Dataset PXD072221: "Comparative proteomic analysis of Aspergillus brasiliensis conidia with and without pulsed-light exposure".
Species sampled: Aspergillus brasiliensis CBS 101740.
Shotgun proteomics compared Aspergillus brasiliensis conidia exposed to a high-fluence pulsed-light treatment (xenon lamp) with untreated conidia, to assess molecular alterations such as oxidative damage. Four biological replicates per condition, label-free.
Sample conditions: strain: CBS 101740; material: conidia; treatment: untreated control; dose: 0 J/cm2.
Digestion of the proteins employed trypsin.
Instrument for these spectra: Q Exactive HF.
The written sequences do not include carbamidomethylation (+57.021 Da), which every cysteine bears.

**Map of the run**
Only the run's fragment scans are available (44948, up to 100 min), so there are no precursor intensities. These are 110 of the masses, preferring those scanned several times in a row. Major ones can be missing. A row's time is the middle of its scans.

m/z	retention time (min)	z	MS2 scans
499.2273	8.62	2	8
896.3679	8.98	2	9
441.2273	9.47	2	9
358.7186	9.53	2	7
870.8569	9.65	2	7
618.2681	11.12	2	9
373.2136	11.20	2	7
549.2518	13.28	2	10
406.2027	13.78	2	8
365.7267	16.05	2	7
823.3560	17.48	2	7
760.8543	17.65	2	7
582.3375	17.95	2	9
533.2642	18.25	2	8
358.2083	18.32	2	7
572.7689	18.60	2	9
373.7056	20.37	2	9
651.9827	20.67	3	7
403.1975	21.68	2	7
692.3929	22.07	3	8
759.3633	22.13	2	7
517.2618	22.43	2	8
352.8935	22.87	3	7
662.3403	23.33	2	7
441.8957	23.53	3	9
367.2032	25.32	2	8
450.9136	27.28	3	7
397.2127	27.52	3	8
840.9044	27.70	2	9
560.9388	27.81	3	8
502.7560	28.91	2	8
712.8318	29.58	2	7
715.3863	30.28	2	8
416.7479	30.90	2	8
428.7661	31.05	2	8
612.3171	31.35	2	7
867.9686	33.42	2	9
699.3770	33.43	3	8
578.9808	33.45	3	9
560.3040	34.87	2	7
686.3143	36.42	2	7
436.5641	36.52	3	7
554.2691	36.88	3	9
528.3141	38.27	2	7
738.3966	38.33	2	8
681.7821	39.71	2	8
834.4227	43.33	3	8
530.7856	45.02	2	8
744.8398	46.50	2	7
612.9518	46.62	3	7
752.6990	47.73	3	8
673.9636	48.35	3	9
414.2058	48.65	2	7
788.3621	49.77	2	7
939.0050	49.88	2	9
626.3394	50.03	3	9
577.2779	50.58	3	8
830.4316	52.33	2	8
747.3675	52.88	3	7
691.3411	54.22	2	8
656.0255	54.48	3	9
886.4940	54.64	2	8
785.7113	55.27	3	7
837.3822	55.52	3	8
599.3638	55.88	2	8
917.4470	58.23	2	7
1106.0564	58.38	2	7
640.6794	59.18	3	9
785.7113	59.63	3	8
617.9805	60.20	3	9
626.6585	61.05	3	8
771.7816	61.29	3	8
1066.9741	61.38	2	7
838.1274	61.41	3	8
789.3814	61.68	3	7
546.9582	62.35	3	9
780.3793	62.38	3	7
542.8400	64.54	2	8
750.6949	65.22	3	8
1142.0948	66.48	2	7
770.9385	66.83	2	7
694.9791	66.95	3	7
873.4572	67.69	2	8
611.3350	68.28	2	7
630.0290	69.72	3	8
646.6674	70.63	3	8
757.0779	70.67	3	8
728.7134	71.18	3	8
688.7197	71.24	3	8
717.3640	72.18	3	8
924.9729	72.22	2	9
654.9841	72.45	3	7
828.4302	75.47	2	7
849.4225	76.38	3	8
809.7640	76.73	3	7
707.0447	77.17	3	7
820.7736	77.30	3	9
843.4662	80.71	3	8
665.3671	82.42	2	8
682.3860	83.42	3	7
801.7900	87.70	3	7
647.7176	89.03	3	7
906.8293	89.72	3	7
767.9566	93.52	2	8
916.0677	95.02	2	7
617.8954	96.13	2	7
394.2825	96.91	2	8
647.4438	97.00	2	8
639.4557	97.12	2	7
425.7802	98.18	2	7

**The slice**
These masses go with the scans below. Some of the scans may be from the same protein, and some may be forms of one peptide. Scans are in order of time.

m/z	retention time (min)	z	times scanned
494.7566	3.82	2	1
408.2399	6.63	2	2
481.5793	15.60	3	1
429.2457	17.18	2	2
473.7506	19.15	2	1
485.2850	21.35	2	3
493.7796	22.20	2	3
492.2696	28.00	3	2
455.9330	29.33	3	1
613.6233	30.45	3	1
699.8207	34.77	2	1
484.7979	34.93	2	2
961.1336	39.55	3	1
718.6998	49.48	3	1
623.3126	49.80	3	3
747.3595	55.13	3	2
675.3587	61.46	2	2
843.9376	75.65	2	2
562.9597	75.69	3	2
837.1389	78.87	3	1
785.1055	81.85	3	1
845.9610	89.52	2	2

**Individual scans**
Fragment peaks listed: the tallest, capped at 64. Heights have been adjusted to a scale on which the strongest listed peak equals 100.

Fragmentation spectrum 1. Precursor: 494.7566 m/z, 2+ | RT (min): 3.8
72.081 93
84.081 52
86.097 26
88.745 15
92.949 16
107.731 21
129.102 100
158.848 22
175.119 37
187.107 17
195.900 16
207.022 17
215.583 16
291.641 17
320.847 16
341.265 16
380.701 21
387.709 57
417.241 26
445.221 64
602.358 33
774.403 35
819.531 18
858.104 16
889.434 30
Explained peaks: 72.081 (imm. V); 84.081 (imm. K-17); 86.097 (imm. L/I); 175.119 (y_1); 187.107 (a_2); 387.709 (y_7^2+); 417.241 (y_3); 445.221 (y_8^2+); 602.358 (y_5); 774.403 (y_7); 889.434 (y_8)
First choice: VDGDGKIER
Probability correct: 90%
From: Ubiquitin-like domain-containing protein (ASPBRDRAFT_117870, A0A1L9UX45)

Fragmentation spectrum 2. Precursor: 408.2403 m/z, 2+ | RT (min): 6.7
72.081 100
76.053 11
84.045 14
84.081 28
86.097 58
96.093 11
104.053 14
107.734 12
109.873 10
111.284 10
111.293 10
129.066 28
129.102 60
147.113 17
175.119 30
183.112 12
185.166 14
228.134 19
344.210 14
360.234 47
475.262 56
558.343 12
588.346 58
Explained peaks: 72.081 (imm. V); 84.081 (imm. K-17); 86.097 (imm. L/I); 129.066 (b_2); 175.119 (y_1); 228.134 (b_3); 344.210 (y_6^2+); 360.234 (y_3); 475.262 (y_4); 588.346 (y_5)
First choice: AGVLDGKR
Probability correct: 99%
From: DJ-1/PfpI domain-containing protein (ASPBRDRAFT_81985, A0A1L9UMH2)

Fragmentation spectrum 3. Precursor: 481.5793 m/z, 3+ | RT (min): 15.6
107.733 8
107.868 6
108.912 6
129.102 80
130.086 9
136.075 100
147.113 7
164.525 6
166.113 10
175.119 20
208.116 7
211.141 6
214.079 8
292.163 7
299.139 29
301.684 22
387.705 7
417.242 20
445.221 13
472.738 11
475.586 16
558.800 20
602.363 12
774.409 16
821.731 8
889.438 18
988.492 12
Against scan 1, this peptide measures about 454.22 Da heavier. The peaks in common include scan 1's y_1, y_3, y_5, y_7, y_7^2+, y_8 and y_8^2+.
Explained peaks: 136.075 (imm. Y); 175.119 (y_1); 292.163 (internal YK); 299.139 (a_2); 301.684 (y_5^2+); 387.705 (y_7^2+); 417.242 (y_3); 445.221 (y_8^2+); 475.586 (precursor-18^3+); 558.800 (y_10^2+); 602.363 (y_5); 774.409 (y_7); 889.438 (y_8); 988.492 (y_9)
First choice: YYKVDGDGKIER
Probability correct: 99%
From: Ubiquitin-like domain-containing protein (ASPBRDRAFT_117870, A0A1L9UX45)

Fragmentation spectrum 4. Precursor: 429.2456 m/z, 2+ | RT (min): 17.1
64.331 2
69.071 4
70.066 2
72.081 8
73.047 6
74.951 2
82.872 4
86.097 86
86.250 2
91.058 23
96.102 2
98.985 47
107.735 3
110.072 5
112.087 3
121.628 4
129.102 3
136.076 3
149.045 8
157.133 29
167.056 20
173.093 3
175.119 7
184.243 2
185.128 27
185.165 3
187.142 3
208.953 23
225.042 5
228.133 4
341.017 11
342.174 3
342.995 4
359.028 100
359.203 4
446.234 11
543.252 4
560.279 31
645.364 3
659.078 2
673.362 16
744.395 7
Explained peaks: 70.066 (imm. P); 86.097 (imm. L/I); 112.087 (imm. R-17); 157.133 (a_2); 175.119 (y_1); 185.128 (b_2); 228.133 (internal IN); 342.174 (y_3-17); 359.203 (y_3); 446.234 (y_4); 543.252 (y_5-17); 560.279 (y_5); 673.362 (y_6); 744.395 (y_7)
First choice: IAINSPSR
Probability correct: 99%
From: 40S ribosomal protein S7 (ASPBRDRAFT_38579, A0A1L9UWV4)

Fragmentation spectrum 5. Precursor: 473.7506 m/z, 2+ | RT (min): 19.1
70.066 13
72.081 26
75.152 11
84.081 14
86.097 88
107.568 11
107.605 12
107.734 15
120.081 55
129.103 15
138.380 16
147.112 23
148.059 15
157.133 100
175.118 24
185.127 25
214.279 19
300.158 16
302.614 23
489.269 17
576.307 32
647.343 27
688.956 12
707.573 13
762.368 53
Explained peaks: 86.097 (imm. L/I); 157.133 (a_2); 175.118 (y_1); 185.127 (b_2); 300.158 (b_3); 576.307 (y_6); 647.343 (y_7); 762.368 (y_8)
First choice: AIDASGGLSR
Probability correct: 99%
From: Vacuolar protein sorting-associated protein 17 (ASPBRDRAFT_46828, A0A1L9UAB8)

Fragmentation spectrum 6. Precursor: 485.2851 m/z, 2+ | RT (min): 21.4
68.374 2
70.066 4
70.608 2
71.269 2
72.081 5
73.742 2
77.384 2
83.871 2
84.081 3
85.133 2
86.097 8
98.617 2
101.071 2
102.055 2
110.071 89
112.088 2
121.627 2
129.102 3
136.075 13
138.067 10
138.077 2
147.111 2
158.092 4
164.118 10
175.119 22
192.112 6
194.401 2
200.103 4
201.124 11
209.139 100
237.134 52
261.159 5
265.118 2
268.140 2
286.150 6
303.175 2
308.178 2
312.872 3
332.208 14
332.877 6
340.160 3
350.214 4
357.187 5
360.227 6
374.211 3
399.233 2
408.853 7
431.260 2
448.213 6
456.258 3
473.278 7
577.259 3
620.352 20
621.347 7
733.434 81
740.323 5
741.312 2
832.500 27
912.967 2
Explained peaks: 72.081 (imm. V); 86.097 (imm. L/I); 101.071 (imm. Q); 110.071 (imm. H); 158.092 (y_1-17); 175.119 (y_1); 200.103 (internal AQ); 209.139 (a_2); 237.134 (b_2); 261.159 (internal LF); 286.150 (y_2-17); 303.175 (y_2); 332.208 (b_3-18); 350.214 (b_3); 357.187 (y_3-17); 360.227 (internal VLF); 374.211 (y_3); 456.258 (y_4-17); 473.278 (y_4); 620.352 (y_5); 733.434 (y_6); 832.500 (y_7)
First choice: HVLFVAQR
Probability correct: 99%
From: 40S ribosomal protein S7 (ASPBRDRAFT_38579, A0A1L9UWV4)

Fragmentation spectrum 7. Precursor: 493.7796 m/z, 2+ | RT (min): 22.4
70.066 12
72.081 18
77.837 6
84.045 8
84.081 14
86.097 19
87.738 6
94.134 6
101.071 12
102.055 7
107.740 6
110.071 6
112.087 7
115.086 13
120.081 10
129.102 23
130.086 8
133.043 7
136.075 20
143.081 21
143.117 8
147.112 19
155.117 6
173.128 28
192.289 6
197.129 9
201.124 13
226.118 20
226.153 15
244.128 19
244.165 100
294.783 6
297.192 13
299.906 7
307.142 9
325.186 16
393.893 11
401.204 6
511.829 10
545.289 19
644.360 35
Explained peaks: 70.066 (imm. P); 72.081 (imm. V); 84.081 (imm. K-17); 115.086 (a_2); 129.102 (y_1-18); 130.086 (y_1-17); 143.081 (b_2); 147.112 (y_1); 173.128 (internal TV-28); 201.124 (internal TV); 226.118 (b_3-18); 226.153 (y_2-18); 244.128 (b_3); 244.165 (y_2); 325.186 (b_4-18); 401.204 (internal VSVD); 545.289 (y_5); 644.360 (y_6)
First choice: AATVVSVDPK
Probability correct: 99%
From: cAMP-dependent protein kinase regulatory subunit (ASPBRDRAFT_43348, A0A1L9UJU7)

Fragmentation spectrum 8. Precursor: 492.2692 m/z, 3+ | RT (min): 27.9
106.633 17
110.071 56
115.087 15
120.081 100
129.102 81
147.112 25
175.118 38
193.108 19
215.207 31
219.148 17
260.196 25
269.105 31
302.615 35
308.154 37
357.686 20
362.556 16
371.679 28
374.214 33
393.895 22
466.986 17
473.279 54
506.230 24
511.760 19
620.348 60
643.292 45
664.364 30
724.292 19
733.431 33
Against scan 6, the neutral mass is about 505.23 Da heavier. The peaks in common include that scan's y_1, y_3, y_4, y_5 and y_6.
Explained peaks: 110.071 (imm. H); 120.081 (imm. F); 175.118 (y_1); 371.679 (b_6^2+); 374.214 (y_3); 473.279 (y_4); 506.230 (b_4); 620.348 (y_5); 643.292 (b_5); 664.364 (y_11^2+); 733.431 (y_6)
First choice: FSDRHVLFVAQR
Probability correct: 99%
From: 40S ribosomal protein S7 (ASPBRDRAFT_38579, A0A1L9UWV4)

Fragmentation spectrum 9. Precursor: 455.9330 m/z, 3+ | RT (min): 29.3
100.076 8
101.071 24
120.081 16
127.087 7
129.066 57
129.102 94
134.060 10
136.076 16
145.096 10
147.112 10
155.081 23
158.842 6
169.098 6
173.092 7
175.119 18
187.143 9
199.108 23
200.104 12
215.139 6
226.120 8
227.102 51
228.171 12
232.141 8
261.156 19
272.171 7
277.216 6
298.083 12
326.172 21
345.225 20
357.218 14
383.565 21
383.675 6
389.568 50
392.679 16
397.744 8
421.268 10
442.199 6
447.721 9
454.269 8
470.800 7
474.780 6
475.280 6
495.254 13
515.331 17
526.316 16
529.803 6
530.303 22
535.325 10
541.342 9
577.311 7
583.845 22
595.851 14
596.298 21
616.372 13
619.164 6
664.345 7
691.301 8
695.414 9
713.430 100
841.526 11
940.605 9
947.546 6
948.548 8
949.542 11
Explained peaks: 101.071 (a_2); 129.066 (b_2); 175.119 (y_1); 200.104 (b_3); 232.141 (y_2); 326.172 (internal PEV); 345.225 (y_3); 357.218 (y_7^2+); 389.568 (y_11^3+); 421.268 (y_8^2+); 454.269 (internal PEVK); 470.800 (y_9^2+); 515.331 (y_5); 526.316 (y_10-18^2+); 535.325 (y_10^2+); 583.845 (y_11^2+); 616.372 (y_6); 695.414 (y_7-18); 713.430 (y_7); 841.526 (y_8); 940.605 (y_9)
First choice: GAAPEVKPTGIIGR
Probability correct: 99%
From: Mitochondrial F1F0 ATP synthase subunit F (ASPBRDRAFT_50990, A0A1L9V317)

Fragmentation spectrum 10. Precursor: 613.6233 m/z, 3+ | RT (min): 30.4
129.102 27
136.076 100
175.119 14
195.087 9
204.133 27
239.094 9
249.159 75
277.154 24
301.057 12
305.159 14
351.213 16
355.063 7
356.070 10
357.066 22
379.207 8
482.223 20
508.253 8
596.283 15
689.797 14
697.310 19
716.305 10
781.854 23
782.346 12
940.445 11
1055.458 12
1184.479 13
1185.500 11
Explained peaks: 129.102 (y_1-18); 136.076 (imm. Y); 195.087 (internal GH); 204.133 (y_2); 249.159 (a_2); 277.154 (b_2); 379.207 (internal IAGH); 482.223 (y_4); 689.797 (y_13^2+); 697.310 (y_6); 716.305 (y_14-18^2+); 781.854 (y_15^2+); 1055.458 (y_10)
First choice: YIIAGHEDGSVSQYDGK
Probability correct: 90%
From: Eukaryotic translation initiation factor 3 subunit I (TIF34, A0A1L9UVB5)

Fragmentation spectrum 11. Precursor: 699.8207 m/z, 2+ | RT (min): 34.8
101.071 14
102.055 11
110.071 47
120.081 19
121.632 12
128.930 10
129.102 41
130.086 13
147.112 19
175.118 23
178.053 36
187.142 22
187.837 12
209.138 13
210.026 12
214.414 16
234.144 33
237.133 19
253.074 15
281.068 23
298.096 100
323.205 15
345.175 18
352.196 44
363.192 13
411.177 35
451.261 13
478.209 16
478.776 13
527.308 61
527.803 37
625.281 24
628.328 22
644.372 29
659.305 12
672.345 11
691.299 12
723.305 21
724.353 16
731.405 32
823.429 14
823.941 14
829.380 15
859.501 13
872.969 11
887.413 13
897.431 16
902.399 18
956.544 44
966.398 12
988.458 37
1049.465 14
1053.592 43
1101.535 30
Explained peaks: 102.055 (imm. E); 110.071 (imm. H); 120.081 (imm. F); 129.102 (y_1-18); 130.086 (y_1-17); 147.112 (y_1); 234.144 (y_2); 298.096 (b_2); 345.175 (y_3-18); 363.192 (y_3); 411.177 (b_3); 478.209 (y_4); 625.281 (y_5); 691.299 (precursor-17^2+); 724.353 (y_6); 887.413 (y_7); 988.458 (y_8); 1101.535 (y_9)
First choice: CHLTYVFDESK
Probability correct: 99%
From: Ubiquitin-like domain-containing protein (ASPBRDRAFT_117870, A0A1L9UX45)
Looks chimeric with: TIHVSQTEFPPKSPTIASR, charge 3, m/z 699.38; its peaks: 175.118 (y_1); 352.196 (b_3); 451.261 (b_4); 644.372 (y_6); 731.405 (y_7); 859.501 (y_8); 956.544 (y_9)

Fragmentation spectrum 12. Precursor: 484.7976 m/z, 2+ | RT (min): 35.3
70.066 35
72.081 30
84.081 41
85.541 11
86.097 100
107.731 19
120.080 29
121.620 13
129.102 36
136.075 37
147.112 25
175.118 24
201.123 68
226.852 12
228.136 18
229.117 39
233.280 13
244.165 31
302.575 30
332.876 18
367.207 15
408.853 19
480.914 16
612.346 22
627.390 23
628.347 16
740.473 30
Explained peaks: 70.066 (imm. P); 84.081 (imm. K-17); 86.097 (imm. L/I); 129.102 (y_1-18); 147.112 (y_1); 201.123 (a_2); 228.136 (internal LN); 229.117 (b_2); 244.165 (y_2); 612.346 (b_5); 627.390 (y_5); 740.473 (y_6)
First choice: DLLNRIPK
Probability correct: 98%
From: Vacuolar proton pump subunit B (ASPBRDRAFT_412521, A0A1L9UY17)

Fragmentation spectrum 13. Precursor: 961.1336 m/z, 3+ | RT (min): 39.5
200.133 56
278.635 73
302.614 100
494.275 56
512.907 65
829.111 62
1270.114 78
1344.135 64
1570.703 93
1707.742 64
Explained peaks: 494.275 (y_4); 1270.114 (y_25^2+); 1570.703 (y_16); 1707.742 (y_17)
First choice: GHFGPLNTVHIHPAGTAYASGGEDGYVR with an M+1 precursor
Probability correct: 60%
Close rivals: none of these (prob. 40%)
From: Eukaryotic translation initiation factor 3 subunit I (TIF34, A0A1L9UVB5), if the peptide is right

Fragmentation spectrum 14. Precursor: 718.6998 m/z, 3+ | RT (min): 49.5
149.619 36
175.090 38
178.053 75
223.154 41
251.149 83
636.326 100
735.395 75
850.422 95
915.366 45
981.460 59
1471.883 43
Explained peaks: 636.326 (y_6); 735.395 (y_7); 850.422 (y_8); 981.460 (y_9)
First choice: KDYVILGGGQAAMDVTTTSAR
Probability correct: 60%
Close rivals: none of these (prob. 40%)
From: Eukaryotic translation initiation factor 3 subunit I (TIF34, A0A1L9UVB5), if the peptide is right

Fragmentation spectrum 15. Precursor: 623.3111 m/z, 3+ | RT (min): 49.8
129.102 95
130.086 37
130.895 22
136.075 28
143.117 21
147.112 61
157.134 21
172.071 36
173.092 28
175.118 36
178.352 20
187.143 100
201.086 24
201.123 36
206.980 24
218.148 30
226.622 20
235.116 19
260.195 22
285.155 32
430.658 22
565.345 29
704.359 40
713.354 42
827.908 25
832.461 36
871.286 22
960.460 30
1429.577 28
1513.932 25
Explained peaks: -
First choice: not identified

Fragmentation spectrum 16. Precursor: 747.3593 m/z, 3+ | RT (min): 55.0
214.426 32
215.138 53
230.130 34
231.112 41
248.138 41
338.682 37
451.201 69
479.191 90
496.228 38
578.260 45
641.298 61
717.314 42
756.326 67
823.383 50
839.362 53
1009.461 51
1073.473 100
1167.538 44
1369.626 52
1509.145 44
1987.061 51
Explained peaks: 215.138 (internal LT); 248.138 (a_2); 479.191 (b_4-17); 496.228 (b_4); 578.260 (b_5-17); 641.298 (y_5); 717.314 (y_13^2+); 756.326 (y_6); 823.383 (y_15^2+); 839.362 (y_7-64); 1009.461 (y_9-64); 1073.473 (y_9); 1167.538 (y_11-64); 1369.626 (y_13-64)
First choice: QFGYVVLTTSAGIM(+15.99)DHEEAR
Probability correct: 90%
From: 40S ribosomal protein S22 (ASPBRDRAFT_72679, A0A1L9URM4)

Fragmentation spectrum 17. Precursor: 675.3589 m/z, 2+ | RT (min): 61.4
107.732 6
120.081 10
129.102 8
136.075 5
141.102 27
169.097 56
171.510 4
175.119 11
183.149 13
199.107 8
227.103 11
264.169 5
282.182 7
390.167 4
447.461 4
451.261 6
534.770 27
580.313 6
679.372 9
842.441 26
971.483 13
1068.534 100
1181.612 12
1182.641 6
Explained peaks: 136.075 (imm. Y); 141.102 (a_2); 169.097 (b_2); 175.119 (y_1); 199.107 (internal PE-28); 227.103 (internal PE); 264.169 (b_3-18); 282.182 (b_3); 390.167 (internal PEY); 451.261 (y_3); 534.770 (y_8^2+); 580.313 (y_4); 679.372 (y_5); 842.441 (y_6); 971.483 (y_7); 1068.534 (y_8); 1181.612 (y_9)
First choice: APLPEYVEYIR
Probability correct: 99%
From: DJ-1/PfpI domain-containing protein (ASPBRDRAFT_81985, A0A1L9UMH2)

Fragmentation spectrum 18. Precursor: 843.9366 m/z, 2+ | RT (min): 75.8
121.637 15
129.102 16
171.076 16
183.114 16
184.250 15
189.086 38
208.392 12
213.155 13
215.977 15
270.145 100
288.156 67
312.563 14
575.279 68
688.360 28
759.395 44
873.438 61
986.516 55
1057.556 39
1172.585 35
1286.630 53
Explained peaks: 129.102 (y_1-18); 171.076 (b_2-18); 189.086 (b_2); 270.145 (b_3-18); 288.156 (b_3); 575.279 (y_5); 688.360 (y_6); 759.395 (y_7); 873.438 (y_8); 986.516 (y_9); 1057.556 (y_10); 1172.585 (y_11); 1286.630 (y_12)
First choice: TSVLNDALNAINNAEK
Probability correct: 99%
From: 40S ribosomal protein S22 (ASPBRDRAFT_72679, A0A1L9URM4)

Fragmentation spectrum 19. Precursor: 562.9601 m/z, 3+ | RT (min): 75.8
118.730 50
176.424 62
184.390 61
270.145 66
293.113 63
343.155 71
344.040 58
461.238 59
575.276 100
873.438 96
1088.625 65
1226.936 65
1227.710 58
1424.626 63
Explained peaks: 270.145 (b_3-18); 461.238 (y_4); 575.276 (y_5); 873.438 (y_8)
First choice: TSVLNDALNAINNAEK
Probability correct: 60%
Close rivals: none of these (prob. 40%)
From: 40S ribosomal protein S22 (ASPBRDRAFT_72679, A0A1L9URM4), if the peptide is right

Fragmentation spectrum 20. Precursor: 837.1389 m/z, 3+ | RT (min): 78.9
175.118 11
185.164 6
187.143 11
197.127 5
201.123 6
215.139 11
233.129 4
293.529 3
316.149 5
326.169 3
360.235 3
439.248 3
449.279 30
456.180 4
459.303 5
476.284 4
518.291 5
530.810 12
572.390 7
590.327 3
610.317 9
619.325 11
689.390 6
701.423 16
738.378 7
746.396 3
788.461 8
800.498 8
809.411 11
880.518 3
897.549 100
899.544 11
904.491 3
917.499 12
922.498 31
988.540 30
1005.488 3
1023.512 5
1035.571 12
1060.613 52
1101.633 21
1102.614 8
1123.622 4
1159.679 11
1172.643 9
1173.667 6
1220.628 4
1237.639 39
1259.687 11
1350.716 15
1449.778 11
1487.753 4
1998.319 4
Explained peaks: 175.118 (y_1); 187.143 (a_2); 197.127 (b_2-18); 201.123 (internal LS); 215.139 (b_2); 316.149 (internal LSD); 326.169 (internal PVE); 360.235 (y_3); 449.279 (y_8^2+); 459.303 (y_4); 518.291 (b_10^2+); 530.810 (y_9^2+); 572.390 (y_5); 610.317 (b_12-18^2+); 619.325 (b_12^2+); 701.423 (y_6); 738.378 (b_7); 800.498 (y_7); 809.411 (b_8); 880.518 (y_8-17); 897.549 (y_8); 904.491 (b_9-18); 922.498 (b_9); 1060.613 (y_9); 1159.679 (y_10); 1237.639 (b_12); 1350.716 (b_13)
First choice: TLTAVHDAILSDLVYPVEIVGKR
Probability correct: 99%
From: 40S ribosomal protein S7 (ASPBRDRAFT_38579, A0A1L9UWV4)
Looks chimeric with: VSGGNSALAEVVNSLTR, charge 2, m/z 837.44; its peaks: 476.284 (y_4); 590.327 (y_5); 689.390 (y_6); 788.461 (y_7); 917.499 (y_8); 988.540 (y_9); 1259.687 (y_12)

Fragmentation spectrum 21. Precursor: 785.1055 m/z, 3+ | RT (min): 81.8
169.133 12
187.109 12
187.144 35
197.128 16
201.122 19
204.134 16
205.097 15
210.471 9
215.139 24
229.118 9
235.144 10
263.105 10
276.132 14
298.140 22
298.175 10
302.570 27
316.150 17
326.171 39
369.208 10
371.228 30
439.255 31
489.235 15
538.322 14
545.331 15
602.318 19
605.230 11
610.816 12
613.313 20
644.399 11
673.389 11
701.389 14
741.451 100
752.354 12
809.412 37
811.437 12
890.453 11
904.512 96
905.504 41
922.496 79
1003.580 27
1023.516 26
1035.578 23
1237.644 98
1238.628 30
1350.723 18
Against scan 20, the neutral mass is about 156.10 Da lighter. Shared peaks include scan 20's b_2, b_8, b_9, b_12 and b_13. Shifted by that mass, divided by the ion's charge: that scan's y_3 to 204.134 (y_2 here), y_6 to 545.331 (y_5 here), y_7 to 644.399 (y_6 here), y_8 to 741.451 (y_7 here), y_8^2+ to 371.228 (y_7^2+ here).
Explained peaks: 187.109 (y_2-17); 187.144 (a_2); 197.128 (b_2-18); 201.122 (internal LS); 204.134 (y_2); 215.139 (b_2); 229.118 (internal DL); 298.140 (internal LSD-18); 298.175 (b_3-18); 316.150 (internal LSD); 326.171 (internal PVE); 369.208 (b_4-18); 371.228 (y_7^2+); 439.255 (internal PVEI); 489.235 (internal YPVE); 538.322 (internal PVEIV); 545.331 (y_5); 644.399 (y_6); 741.451 (y_7); 809.412 (b_8); 904.512 (y_8); 922.496 (b_9); 1003.580 (y_9); 1035.578 (b_10); 1237.644 (b_12); 1350.723 (b_13)
First choice: TLTAVHDAILSDLVYPVEIVGK
Probability correct: 99%
From: 40S ribosomal protein S7 (ASPBRDRAFT_38579, A0A1L9UWV4)

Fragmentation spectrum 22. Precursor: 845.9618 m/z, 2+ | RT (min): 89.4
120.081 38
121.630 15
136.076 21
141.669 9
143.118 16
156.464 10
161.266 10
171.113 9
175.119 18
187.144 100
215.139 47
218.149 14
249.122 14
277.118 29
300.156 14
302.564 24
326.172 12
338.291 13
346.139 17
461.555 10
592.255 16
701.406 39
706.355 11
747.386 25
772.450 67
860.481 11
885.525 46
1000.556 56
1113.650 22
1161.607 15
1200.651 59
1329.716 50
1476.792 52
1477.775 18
Explained peaks: 120.081 (imm. F); 175.119 (y_1); 187.144 (a_2); 215.139 (b_2); 249.122 (internal FE-28); 277.118 (internal FE); 300.156 (internal DIA); 701.406 (y_5); 772.450 (y_6); 885.525 (y_7); 1000.556 (y_8); 1113.650 (y_9); 1200.651 (y_10); 1329.716 (y_11); 1476.792 (y_12)
First choice: TIFESLDIAWNLLR
Probability correct: 99%
From: Vacuolar proton pump subunit B (ASPBRDRAFT_412521, A0A1L9UY17)

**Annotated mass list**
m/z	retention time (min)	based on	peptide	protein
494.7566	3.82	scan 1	VDGDGKIER	Ubiquitin-like domain-containing protein (A0A1L9UX45)
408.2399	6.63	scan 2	AGVLDGKR	DJ-1/PfpI domain-containing protein (A0A1L9UMH2)
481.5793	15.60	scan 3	YYKVDGDGKIER	Ubiquitin-like domain-containing protein (A0A1L9UX45)
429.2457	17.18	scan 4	IAINSPSR	40S ribosomal protein S7 (A0A1L9UWV4)
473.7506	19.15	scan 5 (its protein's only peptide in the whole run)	AIDASGGLSR	Vacuolar protein sorting-associated protein 17 (A0A1L9UAB8) (rests on one peptide)
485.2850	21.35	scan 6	HVLFVAQR	40S ribosomal protein S7 (A0A1L9UWV4)
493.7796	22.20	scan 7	AATVVSVDPK	cAMP-dependent protein kinase regulatory subunit (A0A1L9UJU7)
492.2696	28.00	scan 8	FSDRHVLFVAQR	40S ribosomal protein S7 (A0A1L9UWV4)
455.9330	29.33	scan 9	GAAPEVKPTGIIGR	Mitochondrial F1F0 ATP synthase subunit F (A0A1L9V317)
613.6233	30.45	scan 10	YIIAGHEDGSVSQYDGK	TIF34
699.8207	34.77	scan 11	CHLTYVFDESK	Ubiquitin-like domain-containing protein (A0A1L9UX45)
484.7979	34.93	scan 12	DLLNRIPK	Vacuolar proton pump subunit B (A0A1L9UY17)
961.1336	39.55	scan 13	GHFGPLNTVHIHPAGTAYASGGEDGYVR with an M+1 precursor (uncertain)	TIF34, if the peptide is right
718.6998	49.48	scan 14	KDYVILGGGQAAMDVTTTSAR (uncertain)	TIF34, if the peptide is right
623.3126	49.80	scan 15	unknown	-
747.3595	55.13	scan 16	QFGYVVLTTSAGIM(+15.99)DHEEAR	40S ribosomal protein S22 (A0A1L9URM4)
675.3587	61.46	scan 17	APLPEYVEYIR	DJ-1/PfpI domain-containing protein (A0A1L9UMH2)
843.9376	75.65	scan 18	TSVLNDALNAINNAEK	40S ribosomal protein S22 (A0A1L9URM4)
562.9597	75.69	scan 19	TSVLNDALNAINNAEK (uncertain)	40S ribosomal protein S22 (A0A1L9URM4), if the peptide is right
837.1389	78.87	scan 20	TLTAVHDAILSDLVYPVEIVGKR	40S ribosomal protein S7 (A0A1L9UWV4)
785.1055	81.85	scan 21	TLTAVHDAILSDLVYPVEIVGK	40S ribosomal protein S7 (A0A1L9UWV4)
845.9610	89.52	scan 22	TIFESLDIAWNLLR	Vacuolar proton pump subunit B (A0A1L9UY17)

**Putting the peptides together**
- Scans 1, 3 and 11: 3 peptides of Ubiquitin-like domain-containing protein (ASPBRDRAFT_117870, A0A1L9UX45). These scans cover residues 105-116 and 144-154 of its 154 residues.
- Scans 2 and 17: 2 peptides of DJ-1/PfpI domain-containing protein (ASPBRDRAFT_81985, A0A1L9UMH2). These scans cover residues 104-114 and 136-143 of its 225 residues.
- Scans 4, 6, 8, 20 and 21: 5 peptides of 40S ribosomal protein S7 (ASPBRDRAFT_38579, A0A1L9UWV4). These scans cover residues 7-14, 89-100 and 125-147 of its 201 residues.
- Scans 12 and 22: 2 peptides of Vacuolar proton pump subunit B (ASPBRDRAFT_412521, A0A1L9UY17). These scans cover residues 445-458 and 463-470 of its 508 residues.
- Scans 16 and 18: 2 peptides of 40S ribosomal protein S22 (ASPBRDRAFT_72679, A0A1L9URM4). These scans cover residues 4-19 and 98-117 of its 130 residues. Scan 19 may belong here too.